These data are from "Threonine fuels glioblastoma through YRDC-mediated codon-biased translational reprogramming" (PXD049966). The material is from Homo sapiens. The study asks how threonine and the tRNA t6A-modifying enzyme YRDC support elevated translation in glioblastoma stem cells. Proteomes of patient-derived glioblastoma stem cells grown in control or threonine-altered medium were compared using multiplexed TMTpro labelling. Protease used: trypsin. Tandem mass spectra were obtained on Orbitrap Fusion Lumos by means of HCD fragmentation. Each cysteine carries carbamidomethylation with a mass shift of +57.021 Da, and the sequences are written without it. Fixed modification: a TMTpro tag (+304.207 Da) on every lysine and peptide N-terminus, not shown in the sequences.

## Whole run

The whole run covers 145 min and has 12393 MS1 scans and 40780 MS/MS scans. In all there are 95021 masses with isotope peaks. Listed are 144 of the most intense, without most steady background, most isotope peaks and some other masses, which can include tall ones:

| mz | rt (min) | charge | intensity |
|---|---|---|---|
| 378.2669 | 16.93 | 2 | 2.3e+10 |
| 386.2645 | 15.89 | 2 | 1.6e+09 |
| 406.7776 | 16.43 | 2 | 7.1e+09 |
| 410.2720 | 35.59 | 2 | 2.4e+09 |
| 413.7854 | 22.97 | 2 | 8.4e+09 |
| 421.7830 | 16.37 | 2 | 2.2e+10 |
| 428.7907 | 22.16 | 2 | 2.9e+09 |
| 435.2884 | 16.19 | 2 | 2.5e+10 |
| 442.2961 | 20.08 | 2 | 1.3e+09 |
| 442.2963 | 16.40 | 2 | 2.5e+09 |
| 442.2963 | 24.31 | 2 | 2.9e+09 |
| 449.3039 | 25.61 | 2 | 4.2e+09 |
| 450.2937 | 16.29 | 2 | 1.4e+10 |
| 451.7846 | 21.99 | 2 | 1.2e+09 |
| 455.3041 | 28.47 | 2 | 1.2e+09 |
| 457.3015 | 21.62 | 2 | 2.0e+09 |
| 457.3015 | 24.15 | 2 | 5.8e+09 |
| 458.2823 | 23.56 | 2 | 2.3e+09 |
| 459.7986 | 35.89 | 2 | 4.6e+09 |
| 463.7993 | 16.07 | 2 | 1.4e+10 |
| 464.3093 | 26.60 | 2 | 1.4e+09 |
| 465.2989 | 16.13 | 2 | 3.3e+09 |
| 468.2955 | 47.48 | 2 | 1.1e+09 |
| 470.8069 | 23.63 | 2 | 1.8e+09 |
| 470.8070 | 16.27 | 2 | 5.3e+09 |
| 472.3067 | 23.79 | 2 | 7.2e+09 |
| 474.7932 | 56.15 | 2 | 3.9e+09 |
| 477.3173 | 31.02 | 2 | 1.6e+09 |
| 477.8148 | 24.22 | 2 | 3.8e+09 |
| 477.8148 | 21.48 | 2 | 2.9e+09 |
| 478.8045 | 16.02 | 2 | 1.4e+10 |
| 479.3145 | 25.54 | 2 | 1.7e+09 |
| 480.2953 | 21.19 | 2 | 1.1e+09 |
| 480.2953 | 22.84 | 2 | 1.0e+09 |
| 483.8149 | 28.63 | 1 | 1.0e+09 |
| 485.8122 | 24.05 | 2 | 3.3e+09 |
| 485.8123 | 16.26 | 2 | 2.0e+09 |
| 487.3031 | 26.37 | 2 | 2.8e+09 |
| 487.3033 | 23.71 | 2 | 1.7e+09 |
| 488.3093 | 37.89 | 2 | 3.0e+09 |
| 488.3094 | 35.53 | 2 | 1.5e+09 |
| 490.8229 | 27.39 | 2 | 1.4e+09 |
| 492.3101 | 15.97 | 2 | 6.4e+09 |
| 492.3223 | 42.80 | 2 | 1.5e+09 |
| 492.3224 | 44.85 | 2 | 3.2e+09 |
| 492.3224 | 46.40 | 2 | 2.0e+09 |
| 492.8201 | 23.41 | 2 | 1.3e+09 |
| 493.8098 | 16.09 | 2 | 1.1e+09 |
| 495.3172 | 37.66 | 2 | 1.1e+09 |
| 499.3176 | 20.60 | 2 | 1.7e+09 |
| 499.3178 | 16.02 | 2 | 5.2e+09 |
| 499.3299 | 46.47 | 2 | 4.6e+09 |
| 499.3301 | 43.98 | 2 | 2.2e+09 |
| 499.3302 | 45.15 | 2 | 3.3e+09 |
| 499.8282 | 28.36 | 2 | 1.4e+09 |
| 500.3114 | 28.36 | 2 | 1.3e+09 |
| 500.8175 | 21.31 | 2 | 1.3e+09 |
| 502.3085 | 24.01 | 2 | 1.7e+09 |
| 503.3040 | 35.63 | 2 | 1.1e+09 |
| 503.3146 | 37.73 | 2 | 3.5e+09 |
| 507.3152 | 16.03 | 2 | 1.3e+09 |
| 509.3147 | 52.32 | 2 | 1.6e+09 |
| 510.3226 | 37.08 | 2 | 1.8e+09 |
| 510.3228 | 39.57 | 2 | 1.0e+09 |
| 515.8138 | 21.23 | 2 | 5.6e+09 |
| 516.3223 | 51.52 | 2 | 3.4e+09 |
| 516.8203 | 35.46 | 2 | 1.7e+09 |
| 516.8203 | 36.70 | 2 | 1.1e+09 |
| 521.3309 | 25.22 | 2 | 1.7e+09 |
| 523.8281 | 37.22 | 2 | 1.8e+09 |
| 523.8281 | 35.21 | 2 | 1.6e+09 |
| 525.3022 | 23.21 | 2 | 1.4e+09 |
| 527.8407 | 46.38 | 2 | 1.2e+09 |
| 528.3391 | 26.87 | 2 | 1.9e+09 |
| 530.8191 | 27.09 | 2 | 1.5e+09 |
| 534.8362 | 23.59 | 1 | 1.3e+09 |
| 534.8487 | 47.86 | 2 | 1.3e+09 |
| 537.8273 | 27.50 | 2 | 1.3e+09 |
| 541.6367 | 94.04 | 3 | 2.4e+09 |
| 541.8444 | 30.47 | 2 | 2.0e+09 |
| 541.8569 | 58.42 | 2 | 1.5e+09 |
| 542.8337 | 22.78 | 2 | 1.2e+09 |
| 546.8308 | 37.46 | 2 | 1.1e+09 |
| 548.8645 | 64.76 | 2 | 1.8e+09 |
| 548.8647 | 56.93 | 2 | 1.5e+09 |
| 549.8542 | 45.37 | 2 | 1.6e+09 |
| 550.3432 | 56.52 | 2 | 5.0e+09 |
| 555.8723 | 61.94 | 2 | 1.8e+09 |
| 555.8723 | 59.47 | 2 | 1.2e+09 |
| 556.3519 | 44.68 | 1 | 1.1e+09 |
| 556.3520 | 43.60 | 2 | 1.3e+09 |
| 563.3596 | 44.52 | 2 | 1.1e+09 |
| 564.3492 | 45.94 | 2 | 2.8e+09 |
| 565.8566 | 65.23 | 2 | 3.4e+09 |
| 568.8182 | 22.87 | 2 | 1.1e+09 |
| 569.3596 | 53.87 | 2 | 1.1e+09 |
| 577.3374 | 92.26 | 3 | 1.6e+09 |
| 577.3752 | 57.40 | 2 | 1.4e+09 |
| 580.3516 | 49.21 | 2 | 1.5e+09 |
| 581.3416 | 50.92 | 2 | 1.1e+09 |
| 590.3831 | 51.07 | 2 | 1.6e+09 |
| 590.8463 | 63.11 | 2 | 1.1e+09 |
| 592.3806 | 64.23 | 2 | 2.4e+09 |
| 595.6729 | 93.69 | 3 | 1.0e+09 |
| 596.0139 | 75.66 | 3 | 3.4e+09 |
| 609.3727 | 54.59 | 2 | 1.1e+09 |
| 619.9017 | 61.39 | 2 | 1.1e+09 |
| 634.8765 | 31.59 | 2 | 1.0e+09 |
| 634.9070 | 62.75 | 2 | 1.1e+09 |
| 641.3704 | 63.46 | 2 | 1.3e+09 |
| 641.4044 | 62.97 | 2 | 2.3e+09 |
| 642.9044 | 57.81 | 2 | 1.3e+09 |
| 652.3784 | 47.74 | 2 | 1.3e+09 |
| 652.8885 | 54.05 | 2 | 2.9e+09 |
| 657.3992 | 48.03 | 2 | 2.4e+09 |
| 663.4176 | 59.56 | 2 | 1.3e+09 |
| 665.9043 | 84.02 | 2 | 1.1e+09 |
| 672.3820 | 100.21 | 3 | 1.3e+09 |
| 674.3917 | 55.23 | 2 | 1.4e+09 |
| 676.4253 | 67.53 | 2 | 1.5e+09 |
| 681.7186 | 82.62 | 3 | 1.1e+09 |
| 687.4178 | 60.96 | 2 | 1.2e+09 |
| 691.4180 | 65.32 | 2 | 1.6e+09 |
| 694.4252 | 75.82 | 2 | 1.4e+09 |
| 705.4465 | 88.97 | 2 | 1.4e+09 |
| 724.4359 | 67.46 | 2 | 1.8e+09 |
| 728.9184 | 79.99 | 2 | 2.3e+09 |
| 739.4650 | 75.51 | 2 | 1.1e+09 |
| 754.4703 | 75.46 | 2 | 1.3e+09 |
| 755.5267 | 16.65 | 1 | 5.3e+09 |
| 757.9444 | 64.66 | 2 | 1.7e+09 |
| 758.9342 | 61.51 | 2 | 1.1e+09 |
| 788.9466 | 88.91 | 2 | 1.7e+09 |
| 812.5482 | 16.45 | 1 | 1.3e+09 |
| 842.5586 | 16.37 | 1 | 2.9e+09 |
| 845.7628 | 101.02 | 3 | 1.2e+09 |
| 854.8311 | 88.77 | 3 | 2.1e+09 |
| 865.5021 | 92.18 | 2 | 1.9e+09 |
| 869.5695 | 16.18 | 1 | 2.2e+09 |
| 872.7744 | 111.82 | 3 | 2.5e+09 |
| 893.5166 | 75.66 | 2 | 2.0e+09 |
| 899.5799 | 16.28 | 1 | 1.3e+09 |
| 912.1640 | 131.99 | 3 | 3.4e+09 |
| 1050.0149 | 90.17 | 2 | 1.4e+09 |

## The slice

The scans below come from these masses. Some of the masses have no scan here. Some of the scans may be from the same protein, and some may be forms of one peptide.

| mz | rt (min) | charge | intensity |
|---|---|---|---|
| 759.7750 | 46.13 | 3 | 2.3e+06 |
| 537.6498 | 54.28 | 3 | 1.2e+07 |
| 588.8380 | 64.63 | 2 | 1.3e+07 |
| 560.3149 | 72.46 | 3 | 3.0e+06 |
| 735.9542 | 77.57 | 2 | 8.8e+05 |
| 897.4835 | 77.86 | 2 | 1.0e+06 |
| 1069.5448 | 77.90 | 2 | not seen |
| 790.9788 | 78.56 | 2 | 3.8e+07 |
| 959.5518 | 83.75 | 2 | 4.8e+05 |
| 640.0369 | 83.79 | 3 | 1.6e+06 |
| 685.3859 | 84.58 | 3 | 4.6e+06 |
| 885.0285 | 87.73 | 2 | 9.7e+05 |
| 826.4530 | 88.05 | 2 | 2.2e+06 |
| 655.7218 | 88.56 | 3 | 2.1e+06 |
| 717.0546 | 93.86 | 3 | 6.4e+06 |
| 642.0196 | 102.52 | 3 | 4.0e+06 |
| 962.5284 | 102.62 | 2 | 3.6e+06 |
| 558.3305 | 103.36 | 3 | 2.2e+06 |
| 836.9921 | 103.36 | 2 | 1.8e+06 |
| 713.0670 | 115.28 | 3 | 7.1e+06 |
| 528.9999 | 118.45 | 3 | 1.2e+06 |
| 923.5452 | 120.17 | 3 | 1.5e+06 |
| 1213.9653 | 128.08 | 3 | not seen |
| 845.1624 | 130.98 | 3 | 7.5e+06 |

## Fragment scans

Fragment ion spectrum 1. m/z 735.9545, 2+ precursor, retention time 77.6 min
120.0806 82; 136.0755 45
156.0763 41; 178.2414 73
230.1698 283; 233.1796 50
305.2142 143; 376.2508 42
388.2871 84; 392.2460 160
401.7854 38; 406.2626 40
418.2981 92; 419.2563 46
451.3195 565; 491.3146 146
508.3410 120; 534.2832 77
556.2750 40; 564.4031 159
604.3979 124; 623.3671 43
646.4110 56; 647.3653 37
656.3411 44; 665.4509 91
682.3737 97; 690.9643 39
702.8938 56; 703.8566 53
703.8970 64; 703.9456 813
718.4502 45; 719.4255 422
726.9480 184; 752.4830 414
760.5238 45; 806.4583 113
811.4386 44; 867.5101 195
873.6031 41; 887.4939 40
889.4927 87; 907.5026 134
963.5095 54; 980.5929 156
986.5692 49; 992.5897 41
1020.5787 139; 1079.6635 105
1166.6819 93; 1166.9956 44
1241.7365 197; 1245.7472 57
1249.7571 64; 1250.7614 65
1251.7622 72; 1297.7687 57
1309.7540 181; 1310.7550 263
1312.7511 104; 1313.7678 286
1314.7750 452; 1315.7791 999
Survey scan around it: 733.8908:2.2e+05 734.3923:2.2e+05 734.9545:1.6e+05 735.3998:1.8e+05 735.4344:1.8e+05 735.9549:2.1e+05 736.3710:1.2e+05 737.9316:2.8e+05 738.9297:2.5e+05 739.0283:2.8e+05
Possible peptides:
1. SVLDSTLK | 99%
Interpreted peaks:
mz,ion
451.3195,y(1)
564.4031,y(2)
665.4509,y(3)
752.4830,y(4)
867.5101,y(5)
980.5929,y(6)
1079.6635,y(7)
392.2460,b(1)
491.3146,b(2)
604.3979,b(3)
719.4255,b(4)
806.4583,b(5)
907.5026,b(6)
889.4927,b(6)-H2O
726.9480,precursor-H2O++
305.2142,whole tag

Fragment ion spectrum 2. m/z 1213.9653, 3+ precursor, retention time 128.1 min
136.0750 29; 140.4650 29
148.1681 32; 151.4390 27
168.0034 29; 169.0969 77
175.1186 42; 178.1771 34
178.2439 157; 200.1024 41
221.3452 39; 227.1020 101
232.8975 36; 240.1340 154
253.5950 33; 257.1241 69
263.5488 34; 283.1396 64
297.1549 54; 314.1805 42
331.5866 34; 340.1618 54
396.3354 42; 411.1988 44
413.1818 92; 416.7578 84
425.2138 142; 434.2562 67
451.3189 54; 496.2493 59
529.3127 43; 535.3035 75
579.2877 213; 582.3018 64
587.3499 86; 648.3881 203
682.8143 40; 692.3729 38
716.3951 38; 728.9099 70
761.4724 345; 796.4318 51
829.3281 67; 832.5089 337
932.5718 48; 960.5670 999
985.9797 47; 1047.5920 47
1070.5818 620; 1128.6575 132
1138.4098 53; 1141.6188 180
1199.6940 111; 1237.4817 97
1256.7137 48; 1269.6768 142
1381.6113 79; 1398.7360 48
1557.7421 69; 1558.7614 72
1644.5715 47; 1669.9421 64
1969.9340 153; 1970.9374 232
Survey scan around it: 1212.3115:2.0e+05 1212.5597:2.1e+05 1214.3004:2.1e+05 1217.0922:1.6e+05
Possible peptides:
1. ETLLAQPAAGQATIPEWCQGAAPSGLEGELLR at M+1 | 90%
2. ETLLAQPAAGQATIPEWCQ[Deamidated]GAAPSGLEGELLR | 5%
Interpreted peaks (best match):
mz,ion
175.1186,y(1)
587.3499,y(5)
716.3951,y(6)
1070.5818,y(10)
1141.6188,y(11)
1269.6768,y(13)
1969.9340,y(18)
434.2562,b(1)
535.3035,b(2)
648.3881,b(3)
761.4724,b(4)
832.5089,b(5)
960.5670,b(6)
1128.6575,b(8)
1199.6940,b(9)
1256.7137,b(10)
1669.9421,b(14)
932.5718,a(6)
169.0969,int. PA
200.1024,int. AQ
227.1020,int. PE
240.1340,int. PAA
257.1241,int. AGQ
297.1549,int. AQP
413.1818,int. PEW
425.2138,int. PAAGQ
496.2493,int. PAAGQA
1970.9374,y(18) isotope

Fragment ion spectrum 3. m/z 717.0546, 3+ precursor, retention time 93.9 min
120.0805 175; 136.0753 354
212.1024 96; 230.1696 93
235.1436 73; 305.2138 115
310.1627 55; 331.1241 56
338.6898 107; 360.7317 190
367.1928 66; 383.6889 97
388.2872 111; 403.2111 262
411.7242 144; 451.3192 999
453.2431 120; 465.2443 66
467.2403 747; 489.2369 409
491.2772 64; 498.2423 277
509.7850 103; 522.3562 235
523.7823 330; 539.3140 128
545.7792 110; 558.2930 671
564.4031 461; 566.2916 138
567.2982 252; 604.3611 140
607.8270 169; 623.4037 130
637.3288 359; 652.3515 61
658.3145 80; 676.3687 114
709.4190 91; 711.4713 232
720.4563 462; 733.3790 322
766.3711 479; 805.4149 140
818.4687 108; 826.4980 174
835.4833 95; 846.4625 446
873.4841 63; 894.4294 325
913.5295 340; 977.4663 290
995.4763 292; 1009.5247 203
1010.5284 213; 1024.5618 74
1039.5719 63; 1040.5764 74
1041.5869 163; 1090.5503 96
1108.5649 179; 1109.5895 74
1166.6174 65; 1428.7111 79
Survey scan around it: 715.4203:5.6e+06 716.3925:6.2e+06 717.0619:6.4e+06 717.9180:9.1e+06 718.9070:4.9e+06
Possible peptides:
1. CTAEQTLQSDFLK | 99%
Interpreted peaks:
mz,ion
451.3192,y(1)
564.4031,y(2)
711.4713,y(3)
826.4980,y(4)
913.5295,y(5)
1041.5869,y(6)
465.2443,b(1)
566.2916,b(2)
637.3288,b(3)
766.3711,b(4)
894.4294,b(5)
995.4763,b(6)
1108.5649,b(7)
1024.5618,y(6)-NH3
977.4663,b(6)-H2O
1090.5503,b(7)-H2O
331.1241,int. QSD
120.0805,imm(F)
305.2138,whole tag

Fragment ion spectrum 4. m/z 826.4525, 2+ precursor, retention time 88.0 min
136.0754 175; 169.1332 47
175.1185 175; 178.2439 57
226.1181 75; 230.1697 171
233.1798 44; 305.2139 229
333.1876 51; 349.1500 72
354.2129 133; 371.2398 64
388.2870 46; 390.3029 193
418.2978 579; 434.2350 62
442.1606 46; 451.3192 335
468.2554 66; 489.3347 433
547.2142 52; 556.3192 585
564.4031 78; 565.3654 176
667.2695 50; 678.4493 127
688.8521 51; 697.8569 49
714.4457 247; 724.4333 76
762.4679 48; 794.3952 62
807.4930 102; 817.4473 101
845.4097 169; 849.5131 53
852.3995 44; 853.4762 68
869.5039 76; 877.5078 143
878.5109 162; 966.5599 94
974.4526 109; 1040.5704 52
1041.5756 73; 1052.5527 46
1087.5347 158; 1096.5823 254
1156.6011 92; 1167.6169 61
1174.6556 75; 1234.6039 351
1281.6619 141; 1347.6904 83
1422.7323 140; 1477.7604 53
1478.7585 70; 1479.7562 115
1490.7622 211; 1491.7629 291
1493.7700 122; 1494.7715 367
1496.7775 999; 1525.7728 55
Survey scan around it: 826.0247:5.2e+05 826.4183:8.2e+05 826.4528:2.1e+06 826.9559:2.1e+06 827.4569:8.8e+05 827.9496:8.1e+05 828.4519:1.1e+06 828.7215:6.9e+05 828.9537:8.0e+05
Possible peptides:
1. LFLESSDANPVR | 99%
Interpreted peaks:
mz,ion
175.1185,y(1)
371.2398,y(3)
556.3192,y(5)
845.4097,y(8)
974.4526,y(9)
1087.5347,y(10)
1234.6039,y(11)
418.2978,b(1)
565.3654,b(2)
678.4493,b(3)
807.4930,b(4)
1096.5823,b(7)
1167.6169,b(8)
1281.6619,b(9)
354.2129,y(3)-NH3
468.2554,y(4)-NH3
390.3029,a(1)
817.4473,precursor-H2O++
305.2139,whole tag

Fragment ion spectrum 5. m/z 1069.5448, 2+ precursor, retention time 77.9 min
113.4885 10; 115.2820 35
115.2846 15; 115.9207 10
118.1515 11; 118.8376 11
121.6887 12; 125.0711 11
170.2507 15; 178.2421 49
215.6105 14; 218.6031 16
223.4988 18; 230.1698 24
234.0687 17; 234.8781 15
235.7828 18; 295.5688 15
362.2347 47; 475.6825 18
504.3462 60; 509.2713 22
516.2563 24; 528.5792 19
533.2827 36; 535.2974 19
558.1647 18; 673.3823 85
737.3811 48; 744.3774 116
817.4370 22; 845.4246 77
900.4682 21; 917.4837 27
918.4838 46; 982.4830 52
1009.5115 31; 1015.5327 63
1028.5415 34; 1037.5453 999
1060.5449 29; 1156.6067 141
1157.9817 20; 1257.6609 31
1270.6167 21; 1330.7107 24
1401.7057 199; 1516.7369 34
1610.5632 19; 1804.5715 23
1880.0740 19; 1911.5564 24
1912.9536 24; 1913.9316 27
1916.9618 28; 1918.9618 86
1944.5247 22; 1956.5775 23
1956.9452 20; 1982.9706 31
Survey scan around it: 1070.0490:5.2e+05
Possible peptides:
1. GM[Oxidation]IDGSTPTITPNPNFR | 99%
Interpreted peaks:
mz,ion
533.2827,y(4)
744.3774,y(6)
845.4246,y(7)
1156.6067,y(10)
1257.6609,y(11)
1401.7057,y(13)
1516.7369,y(14)
362.2347,b(1)
509.2713,b(2)
737.3811,b(4)
982.4830,b(7)
516.2563,y(4)-NH3
673.3823,b(4)-CH4SO
817.4370,b(6)-CH4SO
918.4838,b(7)-CH4SO
1015.5327,b(8)-CH4SO
1330.7107,b(11)-CH4SO
1037.5453,precursor-CH4SO++
1060.5449,precursor-H2O++

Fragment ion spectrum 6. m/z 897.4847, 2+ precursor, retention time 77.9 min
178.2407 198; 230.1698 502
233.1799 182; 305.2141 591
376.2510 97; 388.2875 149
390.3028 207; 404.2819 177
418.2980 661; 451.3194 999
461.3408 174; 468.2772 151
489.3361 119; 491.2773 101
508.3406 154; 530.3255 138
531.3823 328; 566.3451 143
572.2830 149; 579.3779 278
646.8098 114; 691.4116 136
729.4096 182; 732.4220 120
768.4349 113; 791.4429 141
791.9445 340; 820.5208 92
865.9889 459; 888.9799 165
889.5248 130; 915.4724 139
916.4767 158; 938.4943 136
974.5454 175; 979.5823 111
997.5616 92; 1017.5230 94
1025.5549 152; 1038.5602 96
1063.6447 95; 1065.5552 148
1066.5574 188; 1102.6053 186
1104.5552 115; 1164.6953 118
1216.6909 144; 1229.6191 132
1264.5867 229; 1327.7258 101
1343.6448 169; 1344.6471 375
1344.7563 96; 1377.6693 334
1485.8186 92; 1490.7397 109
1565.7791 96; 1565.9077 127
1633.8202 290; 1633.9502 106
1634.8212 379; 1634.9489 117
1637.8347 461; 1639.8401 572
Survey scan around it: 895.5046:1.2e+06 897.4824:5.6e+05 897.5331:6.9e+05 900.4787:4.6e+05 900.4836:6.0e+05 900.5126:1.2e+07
Possible peptides:
1. LLCSTGEYDK | 99%
Interpreted peaks:
mz,ion
451.3194,y(1)
566.3451,y(2)
729.4096,y(3)
915.4724,y(5)
418.2980,b(1)
531.3823,b(2)
691.4116,b(3)
1065.5552,b(7)
1343.6448,b(9)
390.3028,a(1)
305.2141,whole tag
916.4767,y(5) isotope
1066.5574,b(7) isotope

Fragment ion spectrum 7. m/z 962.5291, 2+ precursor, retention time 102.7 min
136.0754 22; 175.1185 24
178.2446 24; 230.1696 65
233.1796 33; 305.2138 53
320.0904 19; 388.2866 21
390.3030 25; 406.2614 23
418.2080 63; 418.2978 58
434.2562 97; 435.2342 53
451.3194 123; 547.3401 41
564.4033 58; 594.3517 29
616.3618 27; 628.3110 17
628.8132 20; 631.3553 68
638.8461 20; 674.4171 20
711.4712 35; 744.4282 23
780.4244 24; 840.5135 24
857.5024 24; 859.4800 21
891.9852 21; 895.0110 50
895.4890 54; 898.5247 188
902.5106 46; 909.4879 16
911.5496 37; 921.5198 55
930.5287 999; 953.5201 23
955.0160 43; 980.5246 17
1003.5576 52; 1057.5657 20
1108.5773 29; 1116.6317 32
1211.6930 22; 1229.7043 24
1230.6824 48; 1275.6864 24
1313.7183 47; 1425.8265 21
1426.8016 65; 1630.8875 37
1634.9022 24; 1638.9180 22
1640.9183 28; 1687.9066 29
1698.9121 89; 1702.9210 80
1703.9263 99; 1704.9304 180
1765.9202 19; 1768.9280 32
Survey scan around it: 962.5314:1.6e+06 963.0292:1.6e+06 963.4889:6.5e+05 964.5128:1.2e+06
Possible peptides:
1. ELM[Oxidation]NLTGTIPVPYR | 99%
Interpreted peaks:
mz,ion
175.1185,y(1)
435.2342,y(3)
631.3553,y(5)
902.5106,y(8)
1003.5576,y(9)
1116.6317,y(10)
1230.6824,y(11)
434.2562,b(1)
547.3401,b(2)
418.2080,y(3)-NH3
1313.7183,y(12)-CH4SO
1426.8016,y(13)-CH4SO
857.5024,b(5)-CH4SO
1229.7043,b(9)-CH4SO
1275.6864,b(9)-H2O
1425.8265,b(11)-CH4SO
406.2614,a(1)
930.5287,precursor-CH4SO++
953.5201,precursor-H2O++
136.0754,imm(Y)
305.2138,whole tag

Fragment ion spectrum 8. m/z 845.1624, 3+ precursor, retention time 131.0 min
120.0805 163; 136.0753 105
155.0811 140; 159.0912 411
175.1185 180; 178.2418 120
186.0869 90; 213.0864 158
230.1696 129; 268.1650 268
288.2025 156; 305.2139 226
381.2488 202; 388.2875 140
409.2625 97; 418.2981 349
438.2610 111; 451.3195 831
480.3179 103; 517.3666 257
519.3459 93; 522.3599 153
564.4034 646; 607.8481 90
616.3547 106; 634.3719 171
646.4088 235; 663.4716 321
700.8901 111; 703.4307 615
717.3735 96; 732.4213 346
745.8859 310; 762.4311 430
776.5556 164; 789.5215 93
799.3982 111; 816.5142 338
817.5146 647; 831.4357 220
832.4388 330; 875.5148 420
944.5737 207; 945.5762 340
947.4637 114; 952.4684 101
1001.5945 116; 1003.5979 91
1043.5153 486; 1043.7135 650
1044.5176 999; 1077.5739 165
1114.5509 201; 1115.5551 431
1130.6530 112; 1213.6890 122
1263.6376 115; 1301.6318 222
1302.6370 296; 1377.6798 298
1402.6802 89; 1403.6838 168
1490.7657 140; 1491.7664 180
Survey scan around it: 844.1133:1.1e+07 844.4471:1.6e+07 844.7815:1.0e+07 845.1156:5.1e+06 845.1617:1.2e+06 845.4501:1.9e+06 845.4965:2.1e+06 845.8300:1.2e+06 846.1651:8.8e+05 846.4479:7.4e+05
Possible peptides:
1. TLDQISDADNIPGLLVLK | 98%
Interpreted peaks:
mz,ion
451.3195,y(1)
564.4034,y(2)
663.4716,y(3)
776.5556,y(4)
1043.7135,y(7)
522.3599,y(7)++
519.3459,b(2)
634.3719,b(3)
762.4311,b(4)
875.5148,b(5)
1077.5739,b(7)
1263.6376,b(9)
1377.6798,b(10)
1490.7657,b(11)
268.1650,int. IPG
381.2488,int. IPGL
480.3179,int. PGLLV
305.2139,whole tag
1491.7664,b(11) isotope
Probably mixed in: LVEGLQGQTWAPDWVEELR [z=3] - y(1) 175.1185, y(2) 288.2025, b(2) 517.3666, b(3) 646.4088, b(4) 703.4307, b(5) 816.5142, y(6) 831.4357, b(6) 944.5737, b(7) 1001.5945, y(8) 1043.5153, y(9) 1114.5509

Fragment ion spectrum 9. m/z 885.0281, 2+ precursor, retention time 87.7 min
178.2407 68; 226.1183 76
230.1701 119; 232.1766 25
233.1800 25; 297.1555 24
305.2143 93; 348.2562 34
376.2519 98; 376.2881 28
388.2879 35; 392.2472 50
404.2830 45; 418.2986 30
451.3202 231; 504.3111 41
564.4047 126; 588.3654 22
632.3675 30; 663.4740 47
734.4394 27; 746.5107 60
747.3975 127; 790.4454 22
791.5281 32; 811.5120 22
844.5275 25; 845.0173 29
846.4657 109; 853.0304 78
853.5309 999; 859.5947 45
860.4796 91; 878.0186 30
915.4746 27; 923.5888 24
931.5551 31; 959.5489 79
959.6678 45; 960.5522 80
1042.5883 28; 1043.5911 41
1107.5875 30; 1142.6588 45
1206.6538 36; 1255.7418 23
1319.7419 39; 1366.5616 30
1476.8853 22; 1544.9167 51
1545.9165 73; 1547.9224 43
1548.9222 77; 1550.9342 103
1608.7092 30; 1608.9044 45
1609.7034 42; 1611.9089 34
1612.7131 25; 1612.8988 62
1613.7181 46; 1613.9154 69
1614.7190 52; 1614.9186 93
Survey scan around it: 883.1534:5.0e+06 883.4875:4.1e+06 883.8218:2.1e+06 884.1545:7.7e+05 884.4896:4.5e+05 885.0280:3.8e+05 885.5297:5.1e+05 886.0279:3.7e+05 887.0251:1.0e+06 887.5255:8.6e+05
Possible peptides:
1. AQQDVIM[Oxidation]VLK | 99%
Interpreted peaks:
mz,ion
451.3202,y(1)
564.4047,y(2)
663.4740,y(3)
923.5888,y(5)
376.2519,b(1)
504.3111,b(2)
632.3675,b(3)
747.3975,b(4)
846.4657,b(5)
959.5489,b(6)
746.5107,y(4)-CH4SO
859.5947,y(5)-CH4SO
1042.5883,b(7)-CH4SO
348.2562,a(1)
931.5551,a(6)
853.0304,precursor-CH4SO++
305.2143,whole tag
960.5522,b(6) isotope

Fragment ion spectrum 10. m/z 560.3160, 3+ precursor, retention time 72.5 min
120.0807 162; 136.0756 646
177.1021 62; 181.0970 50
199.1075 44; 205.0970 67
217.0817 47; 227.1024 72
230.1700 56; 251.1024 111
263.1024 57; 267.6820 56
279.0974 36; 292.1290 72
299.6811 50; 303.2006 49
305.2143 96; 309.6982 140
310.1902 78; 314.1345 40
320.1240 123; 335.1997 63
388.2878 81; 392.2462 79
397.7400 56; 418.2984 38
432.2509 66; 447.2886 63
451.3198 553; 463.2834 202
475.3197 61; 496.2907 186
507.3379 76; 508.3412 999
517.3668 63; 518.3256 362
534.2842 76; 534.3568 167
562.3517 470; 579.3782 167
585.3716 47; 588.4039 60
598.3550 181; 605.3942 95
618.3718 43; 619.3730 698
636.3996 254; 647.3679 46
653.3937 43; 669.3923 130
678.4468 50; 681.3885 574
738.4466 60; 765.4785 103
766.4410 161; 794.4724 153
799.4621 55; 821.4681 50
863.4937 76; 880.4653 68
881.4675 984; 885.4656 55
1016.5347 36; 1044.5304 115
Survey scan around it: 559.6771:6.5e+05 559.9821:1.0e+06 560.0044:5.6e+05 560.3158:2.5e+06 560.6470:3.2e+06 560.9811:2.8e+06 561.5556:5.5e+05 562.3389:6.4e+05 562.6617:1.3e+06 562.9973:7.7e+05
Possible peptides:
1. AAAYLSEAM[Oxidation]K | 99%
Interpreted peaks:
mz,ion
451.3198,y(1)
598.3550,y(2)
299.6811,y(2)++
669.3923,y(3)
335.1997,y(3)++
885.4656,y(5)
447.2886,b(2)
518.3256,b(3)
681.3885,b(4)
794.4724,b(5)
534.3568,y(2)-CH4SO
267.6820,y(2)-CH4SO++
605.3942,y(3)-CH4SO
303.2006,y(3)-CH4SO++
821.4681,y(5)-CH4SO
863.4937,b(6)-H2O
653.3937,a(4)
136.0756,imm(Y)
305.2143,whole tag

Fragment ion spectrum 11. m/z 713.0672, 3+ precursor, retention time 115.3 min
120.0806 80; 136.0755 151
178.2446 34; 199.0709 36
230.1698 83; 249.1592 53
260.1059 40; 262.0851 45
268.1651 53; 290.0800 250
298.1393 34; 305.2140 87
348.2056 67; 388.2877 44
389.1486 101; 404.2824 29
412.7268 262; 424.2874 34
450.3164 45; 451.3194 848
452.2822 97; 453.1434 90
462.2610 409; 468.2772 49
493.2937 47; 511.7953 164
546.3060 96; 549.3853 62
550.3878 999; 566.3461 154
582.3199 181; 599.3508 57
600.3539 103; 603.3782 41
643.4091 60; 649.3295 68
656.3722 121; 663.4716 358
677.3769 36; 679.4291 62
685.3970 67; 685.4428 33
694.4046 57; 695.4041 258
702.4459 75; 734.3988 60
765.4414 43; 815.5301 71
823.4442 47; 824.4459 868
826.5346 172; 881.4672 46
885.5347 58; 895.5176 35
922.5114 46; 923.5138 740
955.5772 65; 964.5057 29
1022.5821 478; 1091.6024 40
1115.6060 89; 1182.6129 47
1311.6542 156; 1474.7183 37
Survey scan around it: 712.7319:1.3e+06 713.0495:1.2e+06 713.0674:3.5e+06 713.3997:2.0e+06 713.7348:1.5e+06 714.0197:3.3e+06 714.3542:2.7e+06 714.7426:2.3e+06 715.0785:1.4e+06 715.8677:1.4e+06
Possible peptides:
1. YNIEVVCEYIVK | 99%
Interpreted peaks:
mz,ion
451.3194,y(1)
550.3878,y(2)
663.4716,y(3)
826.5346,y(4)
955.5772,y(5)
1115.6060,y(6)
468.2772,b(1)
582.3199,b(2)
695.4041,b(3)
824.4459,b(4)
923.5138,b(5)
1022.5821,b(6)
1182.6129,b(7)
1311.6542,b(8)
1474.7183,b(9)
895.5176,a(5)
260.1059,int. VC
262.0851,int. CE-CO
290.0800,int. CE
389.1486,int. VCE
453.1434,int. CEY
136.0755,imm(Y)
305.2140,whole tag

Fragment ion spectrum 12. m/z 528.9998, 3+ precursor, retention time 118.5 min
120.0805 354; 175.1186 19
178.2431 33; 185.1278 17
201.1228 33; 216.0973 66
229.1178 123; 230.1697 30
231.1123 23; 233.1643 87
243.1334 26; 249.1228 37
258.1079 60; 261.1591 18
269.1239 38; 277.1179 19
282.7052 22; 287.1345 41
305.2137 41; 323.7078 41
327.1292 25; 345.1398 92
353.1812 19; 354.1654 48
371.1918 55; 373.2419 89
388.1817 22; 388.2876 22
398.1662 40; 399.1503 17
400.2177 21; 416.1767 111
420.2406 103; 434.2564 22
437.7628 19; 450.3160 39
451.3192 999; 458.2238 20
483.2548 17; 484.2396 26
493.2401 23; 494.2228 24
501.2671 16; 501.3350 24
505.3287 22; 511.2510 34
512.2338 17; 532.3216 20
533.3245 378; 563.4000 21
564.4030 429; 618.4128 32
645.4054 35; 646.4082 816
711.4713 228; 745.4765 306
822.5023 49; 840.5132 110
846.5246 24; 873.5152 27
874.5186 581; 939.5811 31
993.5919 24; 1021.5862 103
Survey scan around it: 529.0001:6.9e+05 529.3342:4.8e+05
Possible peptides:
1. DIIVEFIK | 99%
Interpreted peaks:
mz,ion
451.3192,y(1)
564.4030,y(2)
282.7052,y(2)++
711.4713,y(3)
840.5132,y(4)
939.5811,y(5)
420.2406,b(1)
533.3245,b(2)
646.4082,b(3)
745.4765,b(4)
874.5186,b(5)
1021.5862,b(6)
822.5023,y(4)-H2O
505.3287,a(2)
618.4128,a(3)
846.5246,a(5)
993.5919,a(6)
201.1228,int. VE-CO
229.1178,int. VE
233.1643,int. FI-CO
249.1228,int. EF-CO
261.1591,int. FI
277.1179,int. EF
120.0805,imm(F)
305.2137,whole tag

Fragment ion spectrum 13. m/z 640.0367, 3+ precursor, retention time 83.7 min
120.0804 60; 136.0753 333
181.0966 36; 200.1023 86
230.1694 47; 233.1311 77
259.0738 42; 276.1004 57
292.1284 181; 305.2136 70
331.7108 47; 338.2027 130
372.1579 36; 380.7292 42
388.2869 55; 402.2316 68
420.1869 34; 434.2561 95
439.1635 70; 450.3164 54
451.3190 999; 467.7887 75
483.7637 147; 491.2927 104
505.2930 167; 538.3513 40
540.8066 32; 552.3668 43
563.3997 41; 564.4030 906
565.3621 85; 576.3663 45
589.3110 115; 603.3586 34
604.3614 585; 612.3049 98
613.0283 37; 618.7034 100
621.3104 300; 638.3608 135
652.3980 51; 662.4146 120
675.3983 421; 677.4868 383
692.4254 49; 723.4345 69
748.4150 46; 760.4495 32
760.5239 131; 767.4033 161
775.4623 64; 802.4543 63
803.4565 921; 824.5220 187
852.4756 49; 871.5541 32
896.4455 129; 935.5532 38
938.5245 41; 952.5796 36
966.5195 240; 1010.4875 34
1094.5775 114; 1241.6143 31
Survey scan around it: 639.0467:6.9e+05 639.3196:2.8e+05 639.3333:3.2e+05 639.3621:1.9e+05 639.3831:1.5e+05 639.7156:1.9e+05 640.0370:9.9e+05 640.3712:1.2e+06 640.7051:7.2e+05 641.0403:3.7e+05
Possible peptides:
1. EAVAQYQM[Oxidation]IIK | 99%
Interpreted peaks:
mz,ion
451.3190,y(1)
564.4030,y(2)
677.4868,y(3)
824.5220,y(4)
952.5796,y(5)
434.2561,b(1)
505.2930,b(2)
604.3614,b(3)
675.3983,b(4)
803.4565,b(5)
966.5195,b(6)
1094.5775,b(7)
1241.6143,b(8)
760.5239,y(4)-CH4SO
935.5532,y(5)-NH3
576.3663,a(3)
775.4623,a(5)
938.5245,a(6)
618.7034,precursor-CH4SO+++
200.1023,int. AQ
276.1004,int. QM[Oxidation]
292.1284,int. QY
420.1869,int. QYQ
439.1635,int. YQM[Oxidation]
136.0753,imm(Y)
305.2136,whole tag

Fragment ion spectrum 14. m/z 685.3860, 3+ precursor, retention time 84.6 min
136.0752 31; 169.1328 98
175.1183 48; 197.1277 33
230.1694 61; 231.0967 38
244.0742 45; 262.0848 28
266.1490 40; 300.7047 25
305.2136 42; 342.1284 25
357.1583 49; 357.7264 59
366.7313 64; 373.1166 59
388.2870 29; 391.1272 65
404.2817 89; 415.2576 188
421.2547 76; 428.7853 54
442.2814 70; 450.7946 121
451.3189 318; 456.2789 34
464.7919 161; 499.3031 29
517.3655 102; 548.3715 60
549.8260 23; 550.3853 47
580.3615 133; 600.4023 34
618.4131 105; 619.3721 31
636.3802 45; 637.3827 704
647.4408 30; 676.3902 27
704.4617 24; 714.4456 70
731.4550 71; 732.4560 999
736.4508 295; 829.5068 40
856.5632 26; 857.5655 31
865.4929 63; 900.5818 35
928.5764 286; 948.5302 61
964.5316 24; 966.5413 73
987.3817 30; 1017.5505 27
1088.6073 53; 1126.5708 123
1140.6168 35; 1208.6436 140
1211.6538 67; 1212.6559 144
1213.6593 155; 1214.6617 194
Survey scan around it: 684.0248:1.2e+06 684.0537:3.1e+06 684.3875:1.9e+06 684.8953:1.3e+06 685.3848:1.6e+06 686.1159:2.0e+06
Possible peptides:
1. VLTNPVCTEVGEK | 99%
Interpreted peaks:
mz,ion
451.3189,y(1)
580.3615,y(2)
637.3827,y(3)
736.4508,y(4)
865.4929,y(5)
966.5413,y(6)
1126.5708,y(7)
404.2817,b(1)
517.3655,b(2)
618.4131,b(3)
732.4560,b(4)
829.5068,b(5)
928.5764,b(6)
1088.6073,b(7)
619.3721,y(3)-H2O
948.5302,y(6)-H2O
600.4023,b(3)-H2O
714.4456,b(4)-H2O
704.4617,a(4)
900.5818,a(6)
169.1328,int. PV-CO
197.1277,int. PV
231.0967,int. TE
244.0742,int. CT-H2O
262.0848,int. CT
357.1583,int. PVC
373.1166,int. CTE-H2O
391.1272,int. CTE
305.2136,whole tag

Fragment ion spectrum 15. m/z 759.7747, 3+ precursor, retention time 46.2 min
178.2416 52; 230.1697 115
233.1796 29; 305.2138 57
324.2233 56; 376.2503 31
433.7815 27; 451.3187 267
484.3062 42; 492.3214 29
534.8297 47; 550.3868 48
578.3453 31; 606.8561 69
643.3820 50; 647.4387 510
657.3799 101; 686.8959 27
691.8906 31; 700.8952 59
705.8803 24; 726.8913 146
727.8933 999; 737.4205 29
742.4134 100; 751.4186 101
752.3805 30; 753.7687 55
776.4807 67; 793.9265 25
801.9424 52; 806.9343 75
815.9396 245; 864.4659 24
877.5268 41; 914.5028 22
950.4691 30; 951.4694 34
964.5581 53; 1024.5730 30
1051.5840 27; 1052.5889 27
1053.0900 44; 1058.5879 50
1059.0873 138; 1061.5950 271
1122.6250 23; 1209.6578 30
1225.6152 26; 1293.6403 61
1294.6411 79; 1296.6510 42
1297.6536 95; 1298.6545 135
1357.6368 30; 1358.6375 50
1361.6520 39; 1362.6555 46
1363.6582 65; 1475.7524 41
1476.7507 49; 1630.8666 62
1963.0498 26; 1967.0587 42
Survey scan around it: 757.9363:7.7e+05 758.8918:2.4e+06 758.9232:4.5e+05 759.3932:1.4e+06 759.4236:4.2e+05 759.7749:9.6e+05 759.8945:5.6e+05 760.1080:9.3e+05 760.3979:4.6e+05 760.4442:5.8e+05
Possible peptides:
1. KETTSGTSTEPVK | 99%
Interpreted peaks:
mz,ion
451.3187,y(1)
550.3868,y(2)
647.4387,y(3)
324.2233,y(3)++
776.4807,y(4)
877.5268,y(5)
964.5581,y(6)
1122.6250,y(8)
1209.6578,y(9)
433.7815,b(2)++
484.3062,b(3)++
534.8297,b(4)++
578.3453,b(5)++
606.8561,b(6)++
657.3799,b(7)++
700.8952,b(8)++
751.4186,b(9)++
1630.8666,b(10)
815.9396,b(10)++
864.4659,b(11)++
691.8906,b(8)-H2O++
742.4134,b(9)-H2O++
806.9343,b(10)-H2O++
753.7687,precursor-H2O+++
305.2138,whole tag

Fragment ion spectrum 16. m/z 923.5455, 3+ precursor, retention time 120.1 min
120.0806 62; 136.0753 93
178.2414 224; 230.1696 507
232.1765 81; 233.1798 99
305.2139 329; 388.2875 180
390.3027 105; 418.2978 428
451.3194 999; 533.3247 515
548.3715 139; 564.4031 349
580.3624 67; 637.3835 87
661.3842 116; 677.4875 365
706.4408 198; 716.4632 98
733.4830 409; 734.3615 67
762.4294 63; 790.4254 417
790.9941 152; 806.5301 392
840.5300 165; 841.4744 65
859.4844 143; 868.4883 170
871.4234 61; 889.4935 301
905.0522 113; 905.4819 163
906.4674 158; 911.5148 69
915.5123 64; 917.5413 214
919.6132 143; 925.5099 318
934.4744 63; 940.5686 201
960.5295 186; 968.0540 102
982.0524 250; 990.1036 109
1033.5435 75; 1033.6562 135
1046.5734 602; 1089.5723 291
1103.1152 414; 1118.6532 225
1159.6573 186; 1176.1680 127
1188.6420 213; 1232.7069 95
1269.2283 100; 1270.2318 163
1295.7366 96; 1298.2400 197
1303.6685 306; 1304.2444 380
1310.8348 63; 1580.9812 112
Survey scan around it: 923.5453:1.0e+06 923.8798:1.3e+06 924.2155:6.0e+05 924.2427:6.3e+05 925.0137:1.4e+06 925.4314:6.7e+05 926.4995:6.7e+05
Possible peptides:
1. LDQEVAEVDKNIELLK | 99%
Interpreted peaks:
mz,ion
451.3194,y(1)
564.4031,y(2)
677.4875,y(3)
806.5301,y(4)
919.6132,y(5)
1033.6562,y(6)
733.4830,y(7)++
1580.9812,y(8)
790.9941,y(8)++
840.5300,y(9)++
905.0522,y(10)++
940.5686,y(11)++
990.1036,y(12)++
1118.6532,y(14)++
1176.1680,y(15)++
418.2978,b(1)
533.3247,b(2)
661.3842,b(3)
790.4254,b(4)
889.4935,b(5)
960.5295,b(6)
1089.5723,b(7)
1188.6420,b(8)
1303.6685,b(9)
868.4883,b(10)++
925.5099,b(11)++
982.0524,b(12)++
1046.5734,b(13)++
1103.1152,b(14)++
1159.6573,b(15)++
859.4844,b(10)-H2O++
390.3027,a(1)
762.4294,a(4)
917.5413,precursor-H2O+++
305.2139,whole tag

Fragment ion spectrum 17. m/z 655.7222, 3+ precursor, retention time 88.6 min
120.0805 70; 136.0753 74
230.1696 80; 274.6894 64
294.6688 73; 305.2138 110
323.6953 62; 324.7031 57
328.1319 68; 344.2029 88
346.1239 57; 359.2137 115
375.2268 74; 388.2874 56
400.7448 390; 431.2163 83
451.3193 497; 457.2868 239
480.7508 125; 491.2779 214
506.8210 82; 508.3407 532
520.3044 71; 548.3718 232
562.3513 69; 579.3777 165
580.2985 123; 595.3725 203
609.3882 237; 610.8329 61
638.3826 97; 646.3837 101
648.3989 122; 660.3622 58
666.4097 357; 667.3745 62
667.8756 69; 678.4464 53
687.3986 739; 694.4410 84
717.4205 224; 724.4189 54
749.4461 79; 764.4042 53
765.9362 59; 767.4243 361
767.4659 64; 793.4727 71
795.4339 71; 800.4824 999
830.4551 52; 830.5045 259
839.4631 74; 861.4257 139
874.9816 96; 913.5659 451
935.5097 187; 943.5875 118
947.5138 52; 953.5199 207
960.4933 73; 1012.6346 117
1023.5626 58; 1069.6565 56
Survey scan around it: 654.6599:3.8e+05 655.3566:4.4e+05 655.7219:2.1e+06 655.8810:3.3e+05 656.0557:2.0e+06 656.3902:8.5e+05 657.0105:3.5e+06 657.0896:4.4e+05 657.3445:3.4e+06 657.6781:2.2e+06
Possible peptides:
1. GEPVLLVGETGTGK | 99%
Interpreted peaks:
mz,ion
451.3193,y(1)
508.3407,y(2)
609.3882,y(3)
666.4097,y(4)
953.5199,y(7)
491.2779,b(2)
687.3986,b(4)
800.4824,b(5)
913.5659,b(6)
1012.6346,b(7)
1069.6565,b(8)
648.3989,y(4)-H2O
324.7031,y(4)-H2O++
749.4461,y(5)-H2O
375.2268,y(5)-H2O++
935.5097,y(7)-H2O
305.2138,whole tag

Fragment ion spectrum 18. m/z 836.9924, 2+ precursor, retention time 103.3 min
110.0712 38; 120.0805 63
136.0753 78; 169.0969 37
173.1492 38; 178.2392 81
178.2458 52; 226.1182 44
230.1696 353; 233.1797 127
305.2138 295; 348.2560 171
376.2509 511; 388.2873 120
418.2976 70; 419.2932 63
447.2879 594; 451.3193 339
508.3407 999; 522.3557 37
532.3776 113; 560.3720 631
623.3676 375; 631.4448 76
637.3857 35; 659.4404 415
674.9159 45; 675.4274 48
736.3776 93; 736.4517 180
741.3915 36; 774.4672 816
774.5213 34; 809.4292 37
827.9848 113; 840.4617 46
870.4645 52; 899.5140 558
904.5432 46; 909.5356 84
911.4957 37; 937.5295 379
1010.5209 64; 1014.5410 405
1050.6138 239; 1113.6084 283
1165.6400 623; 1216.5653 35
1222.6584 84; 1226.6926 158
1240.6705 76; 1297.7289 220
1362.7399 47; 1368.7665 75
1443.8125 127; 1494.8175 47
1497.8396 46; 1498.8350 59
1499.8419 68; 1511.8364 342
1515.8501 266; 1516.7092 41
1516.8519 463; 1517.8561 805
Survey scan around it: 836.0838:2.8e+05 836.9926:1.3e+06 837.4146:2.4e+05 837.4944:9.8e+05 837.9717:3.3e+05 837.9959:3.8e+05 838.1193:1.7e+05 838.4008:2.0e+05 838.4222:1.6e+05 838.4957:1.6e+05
Possible peptides:
1. AALVDYLDGK | 99%
Interpreted peaks:
mz,ion
451.3193,y(1)
508.3407,y(2)
623.3676,y(3)
736.4517,y(4)
899.5140,y(5)
1014.5410,y(6)
1113.6084,y(7)
1226.6926,y(8)
1297.7289,y(9)
376.2509,b(1)
447.2879,b(2)
560.3720,b(3)
659.4404,b(4)
774.4672,b(5)
937.5295,b(6)
1050.6138,b(7)
1165.6400,b(8)
1222.6584,b(9)
348.2560,a(1)
419.2932,a(2)
532.3776,a(3)
631.4448,a(4)
909.5356,a(6)
827.9848,precursor-H2O++
136.0753,imm(Y)
305.2138,whole tag

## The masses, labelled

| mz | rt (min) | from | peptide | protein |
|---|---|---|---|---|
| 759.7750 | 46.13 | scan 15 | KETTSGTSTEPVK | CDK12 |
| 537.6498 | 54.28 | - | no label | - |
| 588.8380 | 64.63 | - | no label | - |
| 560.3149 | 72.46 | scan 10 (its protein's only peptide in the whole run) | AAAYLSEAM[Oxidation]K | NRBF2 (rests on one peptide) |
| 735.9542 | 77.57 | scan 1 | SVLDSTLK | MDN1 |
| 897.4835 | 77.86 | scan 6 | LLCSTGEYDK | SKIC3 |
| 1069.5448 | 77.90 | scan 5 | GM[Oxidation]IDGSTPTITPNPNFR | MDN1 |
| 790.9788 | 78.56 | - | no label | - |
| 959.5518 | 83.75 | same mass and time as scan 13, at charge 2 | EAVAQYQM[Oxidation]IIK | SKIC3 |
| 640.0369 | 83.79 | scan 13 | EAVAQYQM[Oxidation]IIK | SKIC3 |
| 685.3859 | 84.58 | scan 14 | VLTNPVCTEVGEK | EIF2S3 (or a close relative) |
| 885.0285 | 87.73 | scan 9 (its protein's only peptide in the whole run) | AQQDVIM[Oxidation]VLK | LRBA (rests on one peptide) |
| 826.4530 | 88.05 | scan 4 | LFLESSDANPVR | MDN1 |
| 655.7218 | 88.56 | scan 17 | GEPVLLVGETGTGK | MDN1 |
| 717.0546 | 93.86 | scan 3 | CTAEQTLQSDFLK | CDK12 |
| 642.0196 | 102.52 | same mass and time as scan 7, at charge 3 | ELM[Oxidation]NLTGTIPVPYR | TSG101 |
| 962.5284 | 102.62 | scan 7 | ELM[Oxidation]NLTGTIPVPYR | TSG101 |
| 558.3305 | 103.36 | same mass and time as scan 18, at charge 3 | AALVDYLDGK | SKIC3 |
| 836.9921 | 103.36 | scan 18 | AALVDYLDGK | SKIC3 |
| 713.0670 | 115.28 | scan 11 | YNIEVVCEYIVK | EIF2S3 (or a close relative) |
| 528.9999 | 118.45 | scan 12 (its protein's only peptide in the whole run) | DIIVEFIK | PRPF38A (rests on one peptide) |
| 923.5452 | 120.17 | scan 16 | LDQEVAEVDKNIELLK | TSG101 |
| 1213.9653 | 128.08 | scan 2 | ETLLAQPAAGQATIPEWCQGAAPSGLEGELLR at M+1 | MDN1 |
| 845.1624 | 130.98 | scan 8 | TLDQISDADNIPGLLVLK | SKIC3 |

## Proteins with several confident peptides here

- Scans 1, 2, 4, 5 and 17: 5 peptides of Midasin (MDN1, Q9NU22). These scans cover residues 126-137, 670-683, 2271-2287, 3049-3056 and 4024-4055 of its 5596 residues.
- Scans 3 and 15: 2 peptides of Cyclin-dependent kinase 12 (CDK12, Q9NYV4). These scans cover residues 1009-1021 and 1068-1080 of its 1490 residues.
- Scans 6, 8, 13 and 18: 4 peptides of Superkiller complex protein 3 (SKIC3, Q6PGP7). These scans cover residues 375-392, 650-660, 682-691 and 1029-1038 of its 1564 residues.
- Scans 7 and 16: 2 peptides of Tumor susceptibility gene 101 protein (TSG101, Q99816). These scans cover residues 51-64 and 277-292 of its 390 residues.
- Scans 11 and 14: 2 peptides of Eukaryotic translation initiation factor 2 subunit 3 (EIF2S3, P41091). These scans cover residues 230-241 and 428-440 of its 472 residues. Each could also come from a close relative.